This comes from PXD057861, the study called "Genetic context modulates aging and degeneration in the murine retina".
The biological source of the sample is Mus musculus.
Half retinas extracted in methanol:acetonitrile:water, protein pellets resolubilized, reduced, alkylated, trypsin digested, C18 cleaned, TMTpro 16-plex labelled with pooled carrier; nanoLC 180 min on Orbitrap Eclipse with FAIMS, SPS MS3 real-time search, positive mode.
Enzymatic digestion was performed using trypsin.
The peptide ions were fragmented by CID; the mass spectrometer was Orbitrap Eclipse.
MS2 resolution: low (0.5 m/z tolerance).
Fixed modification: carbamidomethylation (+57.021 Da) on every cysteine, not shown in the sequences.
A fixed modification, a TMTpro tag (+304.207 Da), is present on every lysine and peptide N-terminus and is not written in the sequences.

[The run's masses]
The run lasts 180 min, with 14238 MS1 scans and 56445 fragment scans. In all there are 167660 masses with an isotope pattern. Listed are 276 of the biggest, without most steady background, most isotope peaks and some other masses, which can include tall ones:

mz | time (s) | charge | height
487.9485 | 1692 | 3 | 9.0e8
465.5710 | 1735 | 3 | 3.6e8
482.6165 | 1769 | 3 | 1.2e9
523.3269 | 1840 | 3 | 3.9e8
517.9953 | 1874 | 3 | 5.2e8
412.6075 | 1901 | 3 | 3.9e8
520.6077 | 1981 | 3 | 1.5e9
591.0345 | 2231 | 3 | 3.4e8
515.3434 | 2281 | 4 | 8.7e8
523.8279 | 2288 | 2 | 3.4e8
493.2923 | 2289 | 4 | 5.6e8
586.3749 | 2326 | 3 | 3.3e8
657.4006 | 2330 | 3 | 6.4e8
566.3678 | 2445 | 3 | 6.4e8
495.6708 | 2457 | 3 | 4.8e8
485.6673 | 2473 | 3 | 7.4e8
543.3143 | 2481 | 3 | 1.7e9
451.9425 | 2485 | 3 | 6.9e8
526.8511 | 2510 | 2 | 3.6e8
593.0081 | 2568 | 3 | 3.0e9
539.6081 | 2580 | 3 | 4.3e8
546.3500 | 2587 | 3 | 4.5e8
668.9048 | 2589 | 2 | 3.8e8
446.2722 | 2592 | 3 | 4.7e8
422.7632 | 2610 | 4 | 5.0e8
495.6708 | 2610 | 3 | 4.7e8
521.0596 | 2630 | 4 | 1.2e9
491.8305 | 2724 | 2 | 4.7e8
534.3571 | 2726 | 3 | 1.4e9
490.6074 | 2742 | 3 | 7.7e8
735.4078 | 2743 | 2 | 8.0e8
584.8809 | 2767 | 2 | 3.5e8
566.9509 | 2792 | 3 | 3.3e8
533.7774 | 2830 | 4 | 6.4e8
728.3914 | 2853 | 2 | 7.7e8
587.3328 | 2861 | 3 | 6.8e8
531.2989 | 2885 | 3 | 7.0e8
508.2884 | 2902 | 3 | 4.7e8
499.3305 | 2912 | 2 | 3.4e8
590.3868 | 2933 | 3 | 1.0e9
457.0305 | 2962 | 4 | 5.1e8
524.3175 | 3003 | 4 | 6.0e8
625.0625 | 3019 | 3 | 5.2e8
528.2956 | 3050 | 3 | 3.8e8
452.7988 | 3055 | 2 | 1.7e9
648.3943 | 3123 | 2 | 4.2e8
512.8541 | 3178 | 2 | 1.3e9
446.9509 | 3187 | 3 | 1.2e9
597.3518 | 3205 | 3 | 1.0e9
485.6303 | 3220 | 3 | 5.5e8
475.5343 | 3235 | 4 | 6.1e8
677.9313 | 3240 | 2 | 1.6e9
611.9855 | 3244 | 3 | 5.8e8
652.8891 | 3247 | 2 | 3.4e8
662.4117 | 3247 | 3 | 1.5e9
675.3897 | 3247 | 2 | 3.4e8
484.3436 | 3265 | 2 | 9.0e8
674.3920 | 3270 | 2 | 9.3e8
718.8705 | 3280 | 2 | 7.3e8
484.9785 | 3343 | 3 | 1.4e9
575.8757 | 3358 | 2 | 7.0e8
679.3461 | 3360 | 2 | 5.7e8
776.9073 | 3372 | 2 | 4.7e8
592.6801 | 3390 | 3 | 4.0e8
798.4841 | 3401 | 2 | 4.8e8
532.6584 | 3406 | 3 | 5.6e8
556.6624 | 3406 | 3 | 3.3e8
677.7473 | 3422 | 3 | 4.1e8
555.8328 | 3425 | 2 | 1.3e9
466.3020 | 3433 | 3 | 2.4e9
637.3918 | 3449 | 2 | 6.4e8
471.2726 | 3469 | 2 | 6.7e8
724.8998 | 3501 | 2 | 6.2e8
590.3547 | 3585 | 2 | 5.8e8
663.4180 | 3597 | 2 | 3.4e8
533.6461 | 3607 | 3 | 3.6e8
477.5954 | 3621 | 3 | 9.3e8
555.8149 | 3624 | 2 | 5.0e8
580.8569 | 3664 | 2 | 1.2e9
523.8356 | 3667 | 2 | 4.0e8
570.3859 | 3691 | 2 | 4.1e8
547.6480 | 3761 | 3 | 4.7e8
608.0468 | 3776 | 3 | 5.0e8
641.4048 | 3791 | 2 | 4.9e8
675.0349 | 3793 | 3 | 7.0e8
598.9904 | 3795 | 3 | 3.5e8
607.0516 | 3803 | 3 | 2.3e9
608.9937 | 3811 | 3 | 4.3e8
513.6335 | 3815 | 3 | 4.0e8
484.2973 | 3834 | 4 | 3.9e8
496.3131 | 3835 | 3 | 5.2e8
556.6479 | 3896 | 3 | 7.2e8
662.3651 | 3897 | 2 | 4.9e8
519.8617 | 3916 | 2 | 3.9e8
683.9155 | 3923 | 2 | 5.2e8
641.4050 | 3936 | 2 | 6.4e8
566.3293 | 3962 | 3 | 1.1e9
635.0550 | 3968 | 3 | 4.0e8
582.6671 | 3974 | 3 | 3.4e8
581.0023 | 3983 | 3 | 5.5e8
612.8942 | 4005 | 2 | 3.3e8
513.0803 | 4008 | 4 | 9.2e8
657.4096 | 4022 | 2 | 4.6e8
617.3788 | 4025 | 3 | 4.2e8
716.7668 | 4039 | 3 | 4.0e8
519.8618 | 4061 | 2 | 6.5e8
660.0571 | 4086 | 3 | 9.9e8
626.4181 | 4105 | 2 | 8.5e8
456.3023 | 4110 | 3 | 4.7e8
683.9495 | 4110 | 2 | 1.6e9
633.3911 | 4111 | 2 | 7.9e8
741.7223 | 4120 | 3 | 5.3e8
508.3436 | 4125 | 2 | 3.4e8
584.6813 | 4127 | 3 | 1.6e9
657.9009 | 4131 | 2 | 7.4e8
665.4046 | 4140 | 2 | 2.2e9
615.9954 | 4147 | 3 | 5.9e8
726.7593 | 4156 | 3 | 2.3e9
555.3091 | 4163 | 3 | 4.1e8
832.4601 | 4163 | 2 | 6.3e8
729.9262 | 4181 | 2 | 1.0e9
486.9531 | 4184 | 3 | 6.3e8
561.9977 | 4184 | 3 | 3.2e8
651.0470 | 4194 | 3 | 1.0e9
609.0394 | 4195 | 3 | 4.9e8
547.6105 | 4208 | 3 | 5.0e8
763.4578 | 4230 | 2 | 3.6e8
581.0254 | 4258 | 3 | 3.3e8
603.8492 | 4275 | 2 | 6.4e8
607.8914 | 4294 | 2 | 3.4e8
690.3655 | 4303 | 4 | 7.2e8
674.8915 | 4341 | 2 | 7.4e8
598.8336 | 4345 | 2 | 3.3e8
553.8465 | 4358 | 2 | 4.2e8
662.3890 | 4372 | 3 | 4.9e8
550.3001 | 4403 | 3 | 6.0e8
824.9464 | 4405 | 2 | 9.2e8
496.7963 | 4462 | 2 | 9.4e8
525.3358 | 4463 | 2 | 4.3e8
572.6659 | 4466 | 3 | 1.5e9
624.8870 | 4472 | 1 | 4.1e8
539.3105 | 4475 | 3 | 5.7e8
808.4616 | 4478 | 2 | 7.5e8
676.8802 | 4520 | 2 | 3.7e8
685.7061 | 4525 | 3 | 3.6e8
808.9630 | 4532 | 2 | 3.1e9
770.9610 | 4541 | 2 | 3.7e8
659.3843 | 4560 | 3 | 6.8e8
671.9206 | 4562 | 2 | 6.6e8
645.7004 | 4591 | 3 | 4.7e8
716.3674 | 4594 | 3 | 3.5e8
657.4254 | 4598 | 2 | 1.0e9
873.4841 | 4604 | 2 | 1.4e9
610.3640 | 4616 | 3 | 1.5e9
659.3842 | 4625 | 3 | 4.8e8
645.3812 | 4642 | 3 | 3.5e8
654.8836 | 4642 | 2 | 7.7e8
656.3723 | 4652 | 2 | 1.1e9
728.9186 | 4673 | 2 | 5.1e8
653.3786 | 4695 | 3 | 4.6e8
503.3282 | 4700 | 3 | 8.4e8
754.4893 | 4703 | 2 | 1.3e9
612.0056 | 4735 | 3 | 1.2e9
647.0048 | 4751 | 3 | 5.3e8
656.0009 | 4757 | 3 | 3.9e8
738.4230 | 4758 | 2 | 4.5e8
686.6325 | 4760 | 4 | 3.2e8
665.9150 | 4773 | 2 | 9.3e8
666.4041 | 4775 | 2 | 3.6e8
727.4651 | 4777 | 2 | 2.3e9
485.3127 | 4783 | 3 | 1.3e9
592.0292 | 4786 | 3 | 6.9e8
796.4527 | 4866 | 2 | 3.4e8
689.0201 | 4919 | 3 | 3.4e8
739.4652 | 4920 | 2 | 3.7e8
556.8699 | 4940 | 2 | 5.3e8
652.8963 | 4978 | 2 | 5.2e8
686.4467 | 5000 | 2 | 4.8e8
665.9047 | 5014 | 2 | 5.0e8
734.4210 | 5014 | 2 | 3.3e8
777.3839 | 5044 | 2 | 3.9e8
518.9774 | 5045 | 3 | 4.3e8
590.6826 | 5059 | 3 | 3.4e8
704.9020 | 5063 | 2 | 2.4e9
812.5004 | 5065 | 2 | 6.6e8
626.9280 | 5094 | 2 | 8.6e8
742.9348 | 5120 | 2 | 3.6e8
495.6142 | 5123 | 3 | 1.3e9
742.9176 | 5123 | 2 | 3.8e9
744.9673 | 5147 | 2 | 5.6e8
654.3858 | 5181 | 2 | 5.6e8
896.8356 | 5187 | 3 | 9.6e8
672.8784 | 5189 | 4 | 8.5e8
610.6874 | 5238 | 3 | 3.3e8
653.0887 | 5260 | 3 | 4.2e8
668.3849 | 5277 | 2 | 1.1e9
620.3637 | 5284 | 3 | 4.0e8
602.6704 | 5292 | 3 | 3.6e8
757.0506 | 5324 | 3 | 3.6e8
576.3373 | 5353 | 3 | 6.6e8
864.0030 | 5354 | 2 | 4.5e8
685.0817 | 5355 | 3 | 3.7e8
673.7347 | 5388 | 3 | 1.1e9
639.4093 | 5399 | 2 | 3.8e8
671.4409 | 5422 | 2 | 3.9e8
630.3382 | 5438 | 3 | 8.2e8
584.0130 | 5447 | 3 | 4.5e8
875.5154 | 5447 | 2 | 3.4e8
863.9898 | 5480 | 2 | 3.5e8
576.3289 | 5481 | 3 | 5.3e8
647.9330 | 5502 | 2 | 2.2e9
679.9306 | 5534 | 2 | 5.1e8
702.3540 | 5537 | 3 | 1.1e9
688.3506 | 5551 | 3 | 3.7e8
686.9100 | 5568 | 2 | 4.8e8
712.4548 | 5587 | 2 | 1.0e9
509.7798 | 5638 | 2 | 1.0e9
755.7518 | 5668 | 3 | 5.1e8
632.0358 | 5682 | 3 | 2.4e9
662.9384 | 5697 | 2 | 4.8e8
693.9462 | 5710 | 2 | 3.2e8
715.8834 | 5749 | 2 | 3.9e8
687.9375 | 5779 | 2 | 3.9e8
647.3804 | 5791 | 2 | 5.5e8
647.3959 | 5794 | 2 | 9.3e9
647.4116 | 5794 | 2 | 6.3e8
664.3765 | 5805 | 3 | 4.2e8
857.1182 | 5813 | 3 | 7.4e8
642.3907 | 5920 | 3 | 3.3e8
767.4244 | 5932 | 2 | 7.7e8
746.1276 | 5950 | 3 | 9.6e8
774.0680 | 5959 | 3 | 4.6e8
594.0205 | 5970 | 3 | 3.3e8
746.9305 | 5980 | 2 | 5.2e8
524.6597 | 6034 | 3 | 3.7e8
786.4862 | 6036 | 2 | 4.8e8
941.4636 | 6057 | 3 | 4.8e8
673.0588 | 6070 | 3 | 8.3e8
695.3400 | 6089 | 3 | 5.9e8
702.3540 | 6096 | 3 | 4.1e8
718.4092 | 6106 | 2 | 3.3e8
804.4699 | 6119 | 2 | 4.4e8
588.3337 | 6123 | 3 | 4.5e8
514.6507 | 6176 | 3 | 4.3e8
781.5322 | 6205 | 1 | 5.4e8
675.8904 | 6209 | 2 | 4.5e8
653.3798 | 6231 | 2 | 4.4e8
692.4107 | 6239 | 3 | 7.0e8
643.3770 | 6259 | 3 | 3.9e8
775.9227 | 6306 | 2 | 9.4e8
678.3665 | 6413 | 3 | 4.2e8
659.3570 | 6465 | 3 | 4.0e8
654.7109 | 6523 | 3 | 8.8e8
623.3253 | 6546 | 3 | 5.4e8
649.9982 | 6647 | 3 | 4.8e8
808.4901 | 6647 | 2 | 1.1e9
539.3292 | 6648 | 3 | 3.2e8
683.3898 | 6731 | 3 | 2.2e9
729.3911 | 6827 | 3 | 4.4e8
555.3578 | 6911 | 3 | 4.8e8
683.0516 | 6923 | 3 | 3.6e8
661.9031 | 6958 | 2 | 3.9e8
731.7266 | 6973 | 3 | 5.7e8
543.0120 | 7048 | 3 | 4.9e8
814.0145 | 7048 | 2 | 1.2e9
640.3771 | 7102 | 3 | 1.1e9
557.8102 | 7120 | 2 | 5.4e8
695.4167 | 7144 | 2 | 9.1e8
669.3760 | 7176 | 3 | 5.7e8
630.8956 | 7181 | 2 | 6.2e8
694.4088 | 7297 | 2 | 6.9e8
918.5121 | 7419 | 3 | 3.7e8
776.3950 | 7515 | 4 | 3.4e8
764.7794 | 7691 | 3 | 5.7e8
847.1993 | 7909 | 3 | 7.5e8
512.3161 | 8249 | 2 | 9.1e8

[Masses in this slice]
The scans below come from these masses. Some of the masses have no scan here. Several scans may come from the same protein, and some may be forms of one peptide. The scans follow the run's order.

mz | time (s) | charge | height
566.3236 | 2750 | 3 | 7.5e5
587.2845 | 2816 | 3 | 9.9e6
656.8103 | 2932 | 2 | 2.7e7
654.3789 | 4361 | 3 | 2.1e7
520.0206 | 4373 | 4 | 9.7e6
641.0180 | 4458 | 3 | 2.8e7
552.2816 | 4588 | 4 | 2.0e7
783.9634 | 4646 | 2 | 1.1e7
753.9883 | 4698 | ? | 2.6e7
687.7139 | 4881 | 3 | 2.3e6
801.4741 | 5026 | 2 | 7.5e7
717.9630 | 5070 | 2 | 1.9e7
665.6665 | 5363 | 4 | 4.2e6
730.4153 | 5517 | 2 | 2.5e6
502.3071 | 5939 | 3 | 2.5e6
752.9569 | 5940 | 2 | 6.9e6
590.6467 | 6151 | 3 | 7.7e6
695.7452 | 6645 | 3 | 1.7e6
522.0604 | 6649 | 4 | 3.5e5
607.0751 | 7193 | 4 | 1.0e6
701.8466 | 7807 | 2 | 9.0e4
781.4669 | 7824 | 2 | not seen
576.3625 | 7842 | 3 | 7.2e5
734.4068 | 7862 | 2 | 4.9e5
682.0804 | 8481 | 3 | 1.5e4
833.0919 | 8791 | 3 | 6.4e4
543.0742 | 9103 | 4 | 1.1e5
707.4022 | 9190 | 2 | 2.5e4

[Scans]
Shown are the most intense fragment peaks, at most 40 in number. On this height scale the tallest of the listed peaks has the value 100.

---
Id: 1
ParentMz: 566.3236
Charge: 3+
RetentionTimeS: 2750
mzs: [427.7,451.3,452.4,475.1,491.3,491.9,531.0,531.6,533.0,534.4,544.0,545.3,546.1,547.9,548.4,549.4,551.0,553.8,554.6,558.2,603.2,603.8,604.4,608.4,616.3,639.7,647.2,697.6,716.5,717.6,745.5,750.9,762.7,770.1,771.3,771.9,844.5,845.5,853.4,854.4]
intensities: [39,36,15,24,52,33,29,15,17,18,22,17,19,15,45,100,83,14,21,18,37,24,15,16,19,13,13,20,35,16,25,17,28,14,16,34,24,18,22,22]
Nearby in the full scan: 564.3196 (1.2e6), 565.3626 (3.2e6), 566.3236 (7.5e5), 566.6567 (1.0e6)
First choice: VAVNGVHLHYQR (0.99)
Source protein: Serine hydrolase BPHL (Bphl, Q8R164)
Peaks accounted for: y4 at 603.2 | y5 at 716.5 | y6 at 853.4 | y6^2 at 427.7 | y11^2 at 647.2 | b5 at 745.5 | b6 at 844.5 | b7^2 at 491.3 | b8^2 at 547.9 | b9^2 at 616.3 | y5+i at 717.6

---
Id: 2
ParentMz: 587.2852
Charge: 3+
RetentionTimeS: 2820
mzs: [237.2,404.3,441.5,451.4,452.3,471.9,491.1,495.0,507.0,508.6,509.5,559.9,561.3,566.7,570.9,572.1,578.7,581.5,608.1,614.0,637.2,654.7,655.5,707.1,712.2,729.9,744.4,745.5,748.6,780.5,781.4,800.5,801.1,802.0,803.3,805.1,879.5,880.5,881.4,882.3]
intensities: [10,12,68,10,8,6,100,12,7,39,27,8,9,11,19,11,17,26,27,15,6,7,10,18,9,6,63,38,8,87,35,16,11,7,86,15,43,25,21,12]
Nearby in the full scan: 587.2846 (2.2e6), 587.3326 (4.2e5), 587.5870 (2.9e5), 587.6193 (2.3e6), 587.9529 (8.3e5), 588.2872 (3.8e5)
First choice: VTCDVHYENYR (0.99)
Source protein: Septin-5 (Septin5, Q9Z2Q6)
Peaks accounted for: y3 at 452.3 | y5 at 744.4 | y6^2 at 441.5 | y7^2 at 491.1 | b1 at 404.3 | b4 at 780.5 | b5 at 879.5 | b6^2 at 508.6 | b8^2 at 654.7 | b9^2 at 712.2 | y5+i at 745.5 | b4+i at 781.4 | b5+i at 880.5

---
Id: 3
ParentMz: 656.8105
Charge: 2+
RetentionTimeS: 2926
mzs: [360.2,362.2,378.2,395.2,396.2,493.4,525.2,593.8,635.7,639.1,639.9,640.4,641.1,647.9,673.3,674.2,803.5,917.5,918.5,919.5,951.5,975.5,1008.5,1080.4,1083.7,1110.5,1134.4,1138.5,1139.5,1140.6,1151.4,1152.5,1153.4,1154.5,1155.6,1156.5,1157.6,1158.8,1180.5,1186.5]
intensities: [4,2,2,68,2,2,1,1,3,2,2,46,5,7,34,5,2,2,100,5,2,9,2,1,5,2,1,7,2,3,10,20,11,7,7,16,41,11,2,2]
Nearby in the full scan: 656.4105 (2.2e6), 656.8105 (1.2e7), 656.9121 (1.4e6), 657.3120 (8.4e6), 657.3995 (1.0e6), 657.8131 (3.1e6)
First choice: GYDYDGYR (0.99)
Source protein: Serine/arginine-rich splicing factor 1 (Srsf1, Q6PDM2)
Peaks accounted for: y3 at 395.2 | y5 at 673.3 | b1 at 362.2 | b3 at 640.4 | b4 at 803.5 | b5 at 918.5 | b6 at 975.5 | b7 at 1138.5 | y3-17 at 378.2 | a7 at 1110.5 | precursor-18^2 at 647.9 | y3+i at 396.2 | y5+i at 674.2 | b5+i at 919.5 | b7+i at 1139.5

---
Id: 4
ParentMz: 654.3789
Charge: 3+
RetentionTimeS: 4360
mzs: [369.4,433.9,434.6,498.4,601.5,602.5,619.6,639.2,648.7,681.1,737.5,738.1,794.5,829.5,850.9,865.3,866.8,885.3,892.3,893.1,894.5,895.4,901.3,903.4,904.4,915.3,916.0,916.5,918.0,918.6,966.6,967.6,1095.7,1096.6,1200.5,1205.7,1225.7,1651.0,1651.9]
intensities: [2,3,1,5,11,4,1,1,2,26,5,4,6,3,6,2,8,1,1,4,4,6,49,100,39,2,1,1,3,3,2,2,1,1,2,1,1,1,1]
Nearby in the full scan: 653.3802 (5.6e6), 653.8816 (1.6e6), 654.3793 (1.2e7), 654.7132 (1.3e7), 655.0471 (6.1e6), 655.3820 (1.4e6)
First choice: KEESYDLILSR (0.99)
Source protein: Glutathione S-transferase A4 (Gsta4, P24472)
Peaks accounted for: y5 at 601.5 | y8 at 966.6 | y9 at 1095.7 | b2 at 866.8 | b2^2 at 433.9 | b3^2 at 498.4 | b6^2 at 681.1 | b9^2 at 850.9 | b10^2 at 894.5 | y5+i at 602.5 | y9+i at 1096.6

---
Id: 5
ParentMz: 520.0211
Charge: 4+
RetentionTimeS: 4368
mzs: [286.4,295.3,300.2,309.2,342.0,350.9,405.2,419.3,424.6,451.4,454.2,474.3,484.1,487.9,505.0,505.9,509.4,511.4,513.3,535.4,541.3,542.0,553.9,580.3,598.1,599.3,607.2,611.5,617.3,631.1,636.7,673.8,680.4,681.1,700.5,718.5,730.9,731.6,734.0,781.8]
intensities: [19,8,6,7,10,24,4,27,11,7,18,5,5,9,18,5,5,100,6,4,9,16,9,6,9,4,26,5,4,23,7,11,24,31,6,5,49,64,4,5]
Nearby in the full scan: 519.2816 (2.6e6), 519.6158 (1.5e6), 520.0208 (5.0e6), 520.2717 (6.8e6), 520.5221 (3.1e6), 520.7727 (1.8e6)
First choice: NPTTFMGHYLHEVAR (0.99)
Source protein: Albumin (Alb, P07724)
Peaks accounted for: y4 at 474.3 | y9^2 at 541.3 | y10^2 at 607.2 | y11^2 at 680.4 | y11^3 at 454.2 | y12^2 at 730.9 | y12^3 at 487.9 | y14^3 at 553.9 | b1 at 419.3 | b3 at 617.3 | b4 at 718.5 | b10^2 at 734.0 | b4-18 at 700.5

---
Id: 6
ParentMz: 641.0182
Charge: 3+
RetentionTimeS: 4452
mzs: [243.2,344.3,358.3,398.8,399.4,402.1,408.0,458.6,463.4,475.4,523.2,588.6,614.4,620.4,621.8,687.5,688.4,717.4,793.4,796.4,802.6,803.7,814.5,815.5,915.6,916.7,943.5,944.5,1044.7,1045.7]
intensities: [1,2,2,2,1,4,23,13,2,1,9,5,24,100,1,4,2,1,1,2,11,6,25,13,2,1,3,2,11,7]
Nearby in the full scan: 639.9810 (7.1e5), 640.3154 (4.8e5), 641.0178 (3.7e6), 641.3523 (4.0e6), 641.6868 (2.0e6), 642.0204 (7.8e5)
First choice: unassigned

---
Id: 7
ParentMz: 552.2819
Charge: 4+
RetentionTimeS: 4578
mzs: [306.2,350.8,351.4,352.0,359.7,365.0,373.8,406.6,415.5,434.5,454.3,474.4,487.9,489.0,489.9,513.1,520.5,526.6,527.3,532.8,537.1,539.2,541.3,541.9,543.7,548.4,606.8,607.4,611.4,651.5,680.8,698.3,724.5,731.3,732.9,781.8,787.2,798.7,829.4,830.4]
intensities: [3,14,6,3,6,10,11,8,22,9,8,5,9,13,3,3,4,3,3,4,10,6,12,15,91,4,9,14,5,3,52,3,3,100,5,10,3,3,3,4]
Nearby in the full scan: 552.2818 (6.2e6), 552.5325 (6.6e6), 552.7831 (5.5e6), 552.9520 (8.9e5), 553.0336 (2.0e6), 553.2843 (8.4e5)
Relative to scan 5, this peptide measures about 129.04 Da heavier. Shared peaks include scan 5's y4, y9^2, y10^2, y11^2, y11^3, y12^2 and y12^3. Moved by the same mass, divided by the ion's charge: scan 5's b1 to 548.4 (b2 here), b10^2 to 798.7 (b11^2 here).
First choice: ENPTTFMGHYLHEVAR (0.99)
Source protein: Albumin (Alb, P07724)
Peaks accounted for: y4 at 474.4 | y5 at 611.4 | y6 at 724.5 | y8^2 at 513.1 | y9^2 at 541.3 | y10^2 at 606.8 | y11^2 at 680.8 | y11^3 at 454.3 | y12^2 at 731.3 | y12^3 at 487.9 | y13^2 at 781.8 | b1 at 434.5 | b2 at 548.4 | b4^2 at 373.8 | b11^2 at 798.7 | a2 at 520.5

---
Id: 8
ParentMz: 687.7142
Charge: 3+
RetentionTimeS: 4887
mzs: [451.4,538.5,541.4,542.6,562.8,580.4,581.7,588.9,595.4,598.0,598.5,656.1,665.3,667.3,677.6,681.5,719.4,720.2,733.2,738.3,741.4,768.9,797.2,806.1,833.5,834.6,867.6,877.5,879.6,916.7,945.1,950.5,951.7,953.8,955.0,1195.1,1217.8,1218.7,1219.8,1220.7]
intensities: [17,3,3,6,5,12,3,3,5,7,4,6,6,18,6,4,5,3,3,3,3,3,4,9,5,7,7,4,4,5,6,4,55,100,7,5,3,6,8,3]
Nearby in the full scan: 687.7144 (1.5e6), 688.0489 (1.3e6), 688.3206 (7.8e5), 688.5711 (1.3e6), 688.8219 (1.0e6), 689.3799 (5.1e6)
First choice: GRFEELSAWTEK (0.99)
Source protein: Optineurin (Optn, Q8K3K8)
Peaks accounted for: y1 at 451.4 | y2 at 580.4 | y3 at 681.5 | y4 at 867.6 | b8^2 at 598.0 | b10^2 at 741.4 | b11^2 at 806.1 | b8-18^2 at 588.9

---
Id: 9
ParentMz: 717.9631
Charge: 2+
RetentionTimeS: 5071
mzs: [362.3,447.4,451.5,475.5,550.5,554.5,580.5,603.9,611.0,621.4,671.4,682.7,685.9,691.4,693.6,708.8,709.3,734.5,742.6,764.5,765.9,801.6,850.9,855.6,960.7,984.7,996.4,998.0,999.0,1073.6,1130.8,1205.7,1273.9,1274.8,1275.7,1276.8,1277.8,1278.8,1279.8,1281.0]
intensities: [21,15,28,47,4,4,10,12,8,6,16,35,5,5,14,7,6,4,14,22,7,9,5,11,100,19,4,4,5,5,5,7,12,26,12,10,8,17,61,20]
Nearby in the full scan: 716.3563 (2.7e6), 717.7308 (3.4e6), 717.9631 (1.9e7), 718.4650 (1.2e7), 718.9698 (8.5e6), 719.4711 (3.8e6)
First choice: GLPVALEK (0.95)
Source protein: RNA transcription, translation and transport factor protein (RTRAF, Q9CQE8)
Peaks accounted for: y1 at 451.5 | y2 at 580.5 | y3 at 693.6 | y4 at 764.5 | y6 at 960.7 | y7 at 1073.6 | b1 at 362.3 | b2 at 475.5 | b4 at 671.4 | b5 at 742.6 | b6 at 855.6 | b7 at 984.7 | b3-18 at 554.5 | a2 at 447.4 | precursor-18^2 at 709.3

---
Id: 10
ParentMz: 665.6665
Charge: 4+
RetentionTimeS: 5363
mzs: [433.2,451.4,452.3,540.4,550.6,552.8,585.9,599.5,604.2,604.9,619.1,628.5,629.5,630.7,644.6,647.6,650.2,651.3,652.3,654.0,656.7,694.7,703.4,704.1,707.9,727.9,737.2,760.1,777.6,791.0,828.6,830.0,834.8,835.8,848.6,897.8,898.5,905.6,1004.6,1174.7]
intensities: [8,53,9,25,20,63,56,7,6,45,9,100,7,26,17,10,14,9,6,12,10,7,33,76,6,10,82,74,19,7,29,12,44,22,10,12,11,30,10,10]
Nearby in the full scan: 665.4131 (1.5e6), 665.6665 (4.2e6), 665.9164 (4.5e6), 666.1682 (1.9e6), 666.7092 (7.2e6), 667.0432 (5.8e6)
First choice: NKLDQVVIHVGALNVK (0.99)
Source protein: N-acetylneuraminate lyase (Npl, Q9DCJ9)
Peaks accounted for: y1 at 451.4 | y2 at 550.6 | y4 at 777.6 | y5 at 848.6 | y6 at 905.6 | y7 at 1004.6 | y12^2 at 791.0 | b4^2 at 540.4 | b6^2 at 654.0 | b7^2 at 703.4 | b8^2 at 760.1 | b9^2 at 828.6 | b9^3 at 552.8 | b10^3 at 585.9 | b15^3 at 737.2 | b11-18^2 at 897.8 | y1+i at 452.3

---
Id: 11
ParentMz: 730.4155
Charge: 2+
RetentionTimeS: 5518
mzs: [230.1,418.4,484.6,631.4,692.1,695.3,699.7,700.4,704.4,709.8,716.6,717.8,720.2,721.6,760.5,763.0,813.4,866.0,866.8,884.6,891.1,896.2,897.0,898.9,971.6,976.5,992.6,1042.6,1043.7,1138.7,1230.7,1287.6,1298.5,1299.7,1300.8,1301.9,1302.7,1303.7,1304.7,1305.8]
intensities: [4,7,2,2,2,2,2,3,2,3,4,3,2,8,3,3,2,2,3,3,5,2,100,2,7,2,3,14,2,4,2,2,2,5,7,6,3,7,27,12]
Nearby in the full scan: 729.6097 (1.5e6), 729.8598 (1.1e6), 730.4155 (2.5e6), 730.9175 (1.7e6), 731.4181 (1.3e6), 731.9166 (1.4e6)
First choice: LASALSYQFR (0.99)
Source protein: N-acetylneuraminate lyase (Npl, Q9DCJ9)
Peaks accounted for: y5 at 700.4 | y6 at 813.4 | y7 at 884.6 | y8 at 971.6 | y9 at 1042.6 | b1 at 418.4 | b5 at 760.5 | b8 at 1138.7 | b7-18 at 992.6 | precursor-18^2 at 721.6 | y9+i at 1043.7

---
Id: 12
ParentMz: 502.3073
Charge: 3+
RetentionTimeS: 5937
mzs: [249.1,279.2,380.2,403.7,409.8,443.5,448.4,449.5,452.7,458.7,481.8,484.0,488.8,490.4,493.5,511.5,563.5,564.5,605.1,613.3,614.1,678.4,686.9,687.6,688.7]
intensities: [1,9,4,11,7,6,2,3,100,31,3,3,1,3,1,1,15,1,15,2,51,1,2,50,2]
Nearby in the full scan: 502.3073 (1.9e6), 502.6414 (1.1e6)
First choice: KGTVMTFL (0.99)
Source protein: D-dopachrome decarboxylase (Ddt, O35215)
Peaks accounted for: y2 at 279.2 | y3 at 380.2 | b3^2 at 448.4 | b5^2 at 563.5 | b6^2 at 614.1 | b7^2 at 687.6 | b6-18^2 at 605.1

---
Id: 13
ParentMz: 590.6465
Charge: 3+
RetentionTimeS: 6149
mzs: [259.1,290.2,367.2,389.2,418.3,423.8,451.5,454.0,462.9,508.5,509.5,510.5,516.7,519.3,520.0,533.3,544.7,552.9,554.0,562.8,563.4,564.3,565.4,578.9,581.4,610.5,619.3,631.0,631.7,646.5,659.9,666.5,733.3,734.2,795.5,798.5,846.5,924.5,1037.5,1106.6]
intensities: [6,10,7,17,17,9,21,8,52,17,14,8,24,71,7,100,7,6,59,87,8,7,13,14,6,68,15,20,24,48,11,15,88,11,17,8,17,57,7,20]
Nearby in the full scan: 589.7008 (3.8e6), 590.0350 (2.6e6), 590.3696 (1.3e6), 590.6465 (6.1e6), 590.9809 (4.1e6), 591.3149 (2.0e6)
First choice: FLTEELSLDQDR (0.99)
Source protein: D-dopachrome decarboxylase (Ddt, O35215)
Peaks accounted for: y2 at 290.2 | y3 at 418.3 | y4 at 533.3 | y5 at 646.5 | y6 at 733.3 | y6^2 at 367.2 | y7 at 846.5 | y7^2 at 423.8 | y9^2 at 552.9 | y11^2 at 659.9 | b2 at 565.4 | b3 at 666.5 | b4 at 795.5 | b5 at 924.5 | b5^2 at 462.9 | b6 at 1037.5 | b6^2 at 519.3 | b7^2 at 562.8 | b8^2 at 619.3 | b11^2 at 798.5 | b7-18 at 1106.6 | b7-18^2 at 554.0 | b8-18^2 at 610.5 | y6+i at 734.2

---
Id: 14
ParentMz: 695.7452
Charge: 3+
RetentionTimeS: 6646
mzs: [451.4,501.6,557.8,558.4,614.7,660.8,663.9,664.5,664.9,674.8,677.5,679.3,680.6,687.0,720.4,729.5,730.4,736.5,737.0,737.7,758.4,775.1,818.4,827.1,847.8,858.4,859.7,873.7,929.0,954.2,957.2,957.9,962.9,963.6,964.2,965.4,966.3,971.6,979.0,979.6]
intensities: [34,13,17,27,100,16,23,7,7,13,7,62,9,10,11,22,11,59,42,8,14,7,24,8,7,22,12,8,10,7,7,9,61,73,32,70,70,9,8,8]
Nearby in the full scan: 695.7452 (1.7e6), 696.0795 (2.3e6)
First choice: LREAVQLLEDYK (0.99)
Source protein: Sideroflexin-5 (Sfxn5, Q925N0)
Peaks accounted for: y1 at 451.4 | y3 at 729.5 | y4 at 858.4 | y5 at 971.6 | b5 at 873.7 | b6^2 at 501.6 | b7^2 at 557.8 | b9^2 at 679.3 | b10^2 at 736.5 | b11^2 at 818.4 | b8^2 or y2 at 614.7 | y3+i at 730.4

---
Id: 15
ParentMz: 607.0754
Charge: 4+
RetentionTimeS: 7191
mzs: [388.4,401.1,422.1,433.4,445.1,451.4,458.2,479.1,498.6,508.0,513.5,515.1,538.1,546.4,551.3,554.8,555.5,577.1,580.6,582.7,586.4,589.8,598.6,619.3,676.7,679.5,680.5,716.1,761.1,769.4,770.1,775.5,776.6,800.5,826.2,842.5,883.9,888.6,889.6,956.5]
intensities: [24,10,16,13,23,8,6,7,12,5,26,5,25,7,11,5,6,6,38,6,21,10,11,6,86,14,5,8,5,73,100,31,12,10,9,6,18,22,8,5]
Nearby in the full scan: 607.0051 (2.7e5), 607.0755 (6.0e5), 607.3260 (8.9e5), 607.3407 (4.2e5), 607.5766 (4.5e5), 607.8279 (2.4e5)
First choice: QLNDLWDQIEQAHLELR (0.99)
Source protein: Cell division cycle 5-like protein (Cdc5l, Q6A068)
Peaks accounted for: y8^2 at 498.6 | y9^2 at 554.8 | y11^2 at 676.7 | y11^3 at 451.4 | y12^2 at 769.4 | y13^2 at 826.2 | y13^3 at 551.3 | y14^2 at 883.9 | b1 at 433.4 | b2 at 546.4 | b4 at 775.5 | b5 at 888.6 | b6^2 at 538.1 | b9^2 at 716.1 | y12^3 or y4-17 at 513.5 | b4+i at 776.6 | b5+i at 889.6

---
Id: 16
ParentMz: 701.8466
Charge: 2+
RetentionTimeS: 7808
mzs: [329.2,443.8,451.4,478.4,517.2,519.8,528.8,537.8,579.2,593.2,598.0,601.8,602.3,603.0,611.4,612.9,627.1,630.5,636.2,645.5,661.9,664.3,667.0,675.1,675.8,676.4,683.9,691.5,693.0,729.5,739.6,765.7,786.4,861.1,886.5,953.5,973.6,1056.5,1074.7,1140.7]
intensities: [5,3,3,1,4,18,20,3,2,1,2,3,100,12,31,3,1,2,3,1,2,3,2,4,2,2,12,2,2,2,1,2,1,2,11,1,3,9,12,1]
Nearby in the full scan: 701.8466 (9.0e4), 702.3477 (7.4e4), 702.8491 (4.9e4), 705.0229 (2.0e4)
First choice: TFDAFSTFY (0.80); anything else (0.20)
Source protein: Uncharacterized protein (2310061I04Rik, Q3UM69), if the peptide is right
Peaks accounted for: y2 at 329.2 | y4 at 517.2 | y5 at 664.3 | b5 at 886.5 | b6 at 973.6 | b7 at 1074.7 | b7-18 at 1056.5 | precursor-18^2 at 693.0

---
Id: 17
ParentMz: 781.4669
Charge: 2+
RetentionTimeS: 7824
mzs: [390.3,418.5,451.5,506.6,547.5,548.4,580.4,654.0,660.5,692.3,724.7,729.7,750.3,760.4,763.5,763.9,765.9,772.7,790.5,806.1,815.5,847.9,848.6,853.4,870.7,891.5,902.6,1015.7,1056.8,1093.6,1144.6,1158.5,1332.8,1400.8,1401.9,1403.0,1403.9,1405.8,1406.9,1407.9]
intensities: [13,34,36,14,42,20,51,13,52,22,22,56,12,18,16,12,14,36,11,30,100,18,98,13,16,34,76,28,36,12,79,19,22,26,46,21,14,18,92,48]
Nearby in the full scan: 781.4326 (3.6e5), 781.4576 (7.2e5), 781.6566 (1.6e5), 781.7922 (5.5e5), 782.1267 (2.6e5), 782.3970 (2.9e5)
First choice: IEIPLGELFAR (0.99)
Source protein: F-box only protein 41 (Fbxo41, Q6NS60)
Peaks accounted for: y4 at 506.6 | y6 at 692.3 | y8 at 902.6 | y9 at 1015.7 | y10 at 1144.6 | b1 at 418.5 | b2 at 547.5 | b3 at 660.5 | b5 at 870.7 | b7 at 1056.8 | a1 at 390.3 | a4 at 729.7 | precursor-18^2 at 772.7 | b2+i at 548.4

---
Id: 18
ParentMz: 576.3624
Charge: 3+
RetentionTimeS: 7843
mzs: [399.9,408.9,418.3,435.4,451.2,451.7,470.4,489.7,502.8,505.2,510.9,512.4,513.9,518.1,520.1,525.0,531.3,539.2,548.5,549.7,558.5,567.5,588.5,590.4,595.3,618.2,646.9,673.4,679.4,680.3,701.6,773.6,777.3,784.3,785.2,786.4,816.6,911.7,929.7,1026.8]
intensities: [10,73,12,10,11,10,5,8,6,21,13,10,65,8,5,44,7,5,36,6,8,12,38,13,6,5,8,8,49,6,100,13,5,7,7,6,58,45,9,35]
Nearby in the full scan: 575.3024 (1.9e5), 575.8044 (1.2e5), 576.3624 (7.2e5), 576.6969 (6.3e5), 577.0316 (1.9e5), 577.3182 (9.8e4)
First choice: LIGLPIHMLFLR (0.99)
Source protein: Uncharacterized protein (2310061I04Rik, Q3UM69)
Peaks accounted for: y3 at 435.4 | y4 at 548.5 | y5 at 679.4 | y6 at 816.6 | y6^2 at 408.9 | y7 at 929.7 | y8 at 1026.8 | y8^2 at 513.9 | b3 at 588.5 | b4 at 701.6 | b6 at 911.7 | b7^2 at 525.0 | b8^2 at 590.4 | b9^2 at 646.9 | b11^2 at 777.3 | b1 or y3-17 at 418.3 | y4+i at 549.7 | y5+i at 680.3

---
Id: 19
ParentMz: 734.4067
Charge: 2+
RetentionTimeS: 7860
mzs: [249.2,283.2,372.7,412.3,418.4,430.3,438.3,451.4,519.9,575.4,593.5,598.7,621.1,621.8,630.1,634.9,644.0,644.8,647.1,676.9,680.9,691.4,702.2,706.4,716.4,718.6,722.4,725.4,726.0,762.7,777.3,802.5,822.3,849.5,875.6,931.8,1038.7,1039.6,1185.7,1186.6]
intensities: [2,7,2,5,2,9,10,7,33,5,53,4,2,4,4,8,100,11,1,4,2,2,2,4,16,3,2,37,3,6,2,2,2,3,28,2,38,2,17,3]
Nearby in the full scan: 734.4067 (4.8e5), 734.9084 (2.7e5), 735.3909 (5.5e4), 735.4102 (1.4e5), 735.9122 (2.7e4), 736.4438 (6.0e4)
First choice: LATTALYFTY (0.99)
Source protein: Heme oxygenase 2 (Hmox2, O70252)
Peaks accounted for: y2 at 283.2 | y3 at 430.3 | y4 at 593.5 | y5 at 706.4 | b1 at 418.4 | b5 at 762.7 | b6 at 875.6 | b7 at 1038.7 | b8 at 1185.7 | y3-18 at 412.3 | y4-18 at 575.4 | precursor-18^2 at 725.4 | b7+i at 1039.6 | b8+i at 1186.6

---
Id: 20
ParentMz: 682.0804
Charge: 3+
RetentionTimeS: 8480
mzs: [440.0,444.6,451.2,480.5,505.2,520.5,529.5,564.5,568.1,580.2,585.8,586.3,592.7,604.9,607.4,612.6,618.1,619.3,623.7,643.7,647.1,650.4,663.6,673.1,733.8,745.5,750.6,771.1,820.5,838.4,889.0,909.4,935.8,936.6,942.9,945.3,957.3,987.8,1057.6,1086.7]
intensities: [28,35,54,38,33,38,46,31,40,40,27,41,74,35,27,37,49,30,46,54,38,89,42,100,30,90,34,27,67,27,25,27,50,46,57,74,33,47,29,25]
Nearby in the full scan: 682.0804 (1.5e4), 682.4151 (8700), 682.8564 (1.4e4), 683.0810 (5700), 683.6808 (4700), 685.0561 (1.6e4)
First choice: unassigned

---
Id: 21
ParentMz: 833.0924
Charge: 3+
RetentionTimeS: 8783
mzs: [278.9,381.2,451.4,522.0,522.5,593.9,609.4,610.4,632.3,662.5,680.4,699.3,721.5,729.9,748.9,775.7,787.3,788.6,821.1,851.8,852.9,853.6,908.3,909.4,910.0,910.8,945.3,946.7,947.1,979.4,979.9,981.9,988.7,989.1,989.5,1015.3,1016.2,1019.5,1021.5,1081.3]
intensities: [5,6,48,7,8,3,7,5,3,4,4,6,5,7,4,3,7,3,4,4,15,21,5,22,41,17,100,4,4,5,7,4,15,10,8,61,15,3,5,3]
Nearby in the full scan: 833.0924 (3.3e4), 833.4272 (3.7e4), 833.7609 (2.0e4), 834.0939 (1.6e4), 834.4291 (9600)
First choice: VEDLCCTLYDMLASAK (0.90)
Source protein: Activating signal cointegrator 1 complex subunit 3 (Ascc3, E9PZJ8)
Peaks accounted for: y1 at 451.4 | y2 at 522.5 | y3 at 609.4 | y4 at 680.4 | b9^2 at 729.9 | b11^2 at 852.9 | b12^2 at 909.4 | b13^2 at 945.3 | b14^2 at 988.7 | y4-18 at 662.5 | b15-18^2 at 1015.3

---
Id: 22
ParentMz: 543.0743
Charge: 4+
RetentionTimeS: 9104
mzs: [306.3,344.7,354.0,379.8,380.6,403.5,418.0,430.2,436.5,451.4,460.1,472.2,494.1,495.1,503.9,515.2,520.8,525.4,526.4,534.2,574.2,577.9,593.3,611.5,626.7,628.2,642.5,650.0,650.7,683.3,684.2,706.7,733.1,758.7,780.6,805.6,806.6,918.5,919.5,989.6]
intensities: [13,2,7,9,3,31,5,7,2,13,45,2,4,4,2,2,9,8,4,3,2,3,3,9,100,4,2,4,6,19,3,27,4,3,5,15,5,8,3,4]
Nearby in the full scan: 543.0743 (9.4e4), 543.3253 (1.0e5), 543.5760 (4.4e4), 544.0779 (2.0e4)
First choice: SAGWVIPIGLLFCK (0.99)
Source protein: Serotransferrin (Tf, Q921I1)
Peaks accounted for: y1 at 451.4 | y2 at 611.5 | y2^2 at 306.3 | y3 at 758.7 | y3^2 at 379.8 | y4^2 at 436.5 | y7^2 at 577.9 | y8^2 at 626.7 | y9^2 at 683.3 | b5 at 805.6 | b5^2 at 403.5 | b6^2 at 460.1 | b10^2 at 650.0 | b11^2 at 706.7 | b5+i at 806.6

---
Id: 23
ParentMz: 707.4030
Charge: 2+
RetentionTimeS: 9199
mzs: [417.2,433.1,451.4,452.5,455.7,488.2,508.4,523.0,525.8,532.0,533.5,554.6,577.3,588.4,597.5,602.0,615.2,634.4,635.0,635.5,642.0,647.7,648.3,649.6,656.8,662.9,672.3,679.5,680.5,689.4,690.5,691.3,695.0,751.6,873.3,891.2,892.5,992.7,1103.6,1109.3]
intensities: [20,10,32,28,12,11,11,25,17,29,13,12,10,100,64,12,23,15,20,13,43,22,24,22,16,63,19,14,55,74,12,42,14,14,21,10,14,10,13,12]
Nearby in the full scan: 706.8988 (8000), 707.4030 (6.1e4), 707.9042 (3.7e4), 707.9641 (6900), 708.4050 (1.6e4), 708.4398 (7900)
First choice: LDFVLTSLMA (0.70); anything else (0.30)
Source protein: Regulator of microtubule dynamics protein 3 (Rmdn3, Q3UJU9), if the peptide is right
Peaks accounted for: b2 at 533.5 | b3 at 680.5 | b5 at 892.5

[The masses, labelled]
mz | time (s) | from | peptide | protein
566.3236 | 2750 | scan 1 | VAVNGVHLHYQR | Bphl
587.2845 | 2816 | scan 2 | VTCDVHYENYR | Septin5
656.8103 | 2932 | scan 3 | GYDYDGYR | Srsf1
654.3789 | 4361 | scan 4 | KEESYDLILSR | Gsta4
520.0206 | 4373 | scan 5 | NPTTFMGHYLHEVAR | Alb
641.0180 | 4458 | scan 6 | not assigned | -
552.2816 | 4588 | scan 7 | ENPTTFMGHYLHEVAR | Alb
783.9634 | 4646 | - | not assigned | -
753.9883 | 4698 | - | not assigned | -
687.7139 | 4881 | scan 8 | GRFEELSAWTEK | Optn
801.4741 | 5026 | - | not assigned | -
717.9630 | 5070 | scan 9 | GLPVALEK | RTRAF
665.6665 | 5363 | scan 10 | NKLDQVVIHVGALNVK | Npl
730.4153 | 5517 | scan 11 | LASALSYQFR | Npl
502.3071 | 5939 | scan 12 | KGTVMTFL | Ddt
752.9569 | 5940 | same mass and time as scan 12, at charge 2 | KGTVMTFL | Ddt
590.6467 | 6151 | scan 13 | FLTEELSLDQDR | Ddt
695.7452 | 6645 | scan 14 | LREAVQLLEDYK | Sfxn5
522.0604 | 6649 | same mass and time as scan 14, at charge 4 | LREAVQLLEDYK | Sfxn5
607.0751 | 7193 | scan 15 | QLNDLWDQIEQAHLELR | Cdc5l
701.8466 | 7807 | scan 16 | TFDAFSTFY (uncertain) | Uncharacterized protein (Q3UM69), if the peptide is right
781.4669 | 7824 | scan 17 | IEIPLGELFAR | Fbxo41
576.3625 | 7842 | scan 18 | LIGLPIHMLFLR | Uncharacterized protein (Q3UM69)
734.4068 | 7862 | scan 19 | LATTALYFTY | Hmox2
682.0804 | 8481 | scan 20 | not assigned | -
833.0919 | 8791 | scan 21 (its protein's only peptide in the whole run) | VEDLCCTLYDMLASAK | Ascc3 (rests on one peptide)
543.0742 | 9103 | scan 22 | SAGWVIPIGLLFCK | Tf
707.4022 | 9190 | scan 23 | LDFVLTSLMA (uncertain) | Rmdn3, if the peptide is right

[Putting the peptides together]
- Scans 5 and 7: 2 peptides of Albumin (Alb, P07724). These scans cover residues 153-168 of its 608 residues.
- Scans 10 and 11: 2 peptides of N-acetylneuraminate lyase (Npl, Q9DCJ9). These scans cover residues 76-91 and 239-248 of its 320 residues.
- Scans 12 and 13: 2 peptides of D-dopachrome decarboxylase (Ddt, O35215). These scans cover residues 84-95 and 111-118 of its 118 residues.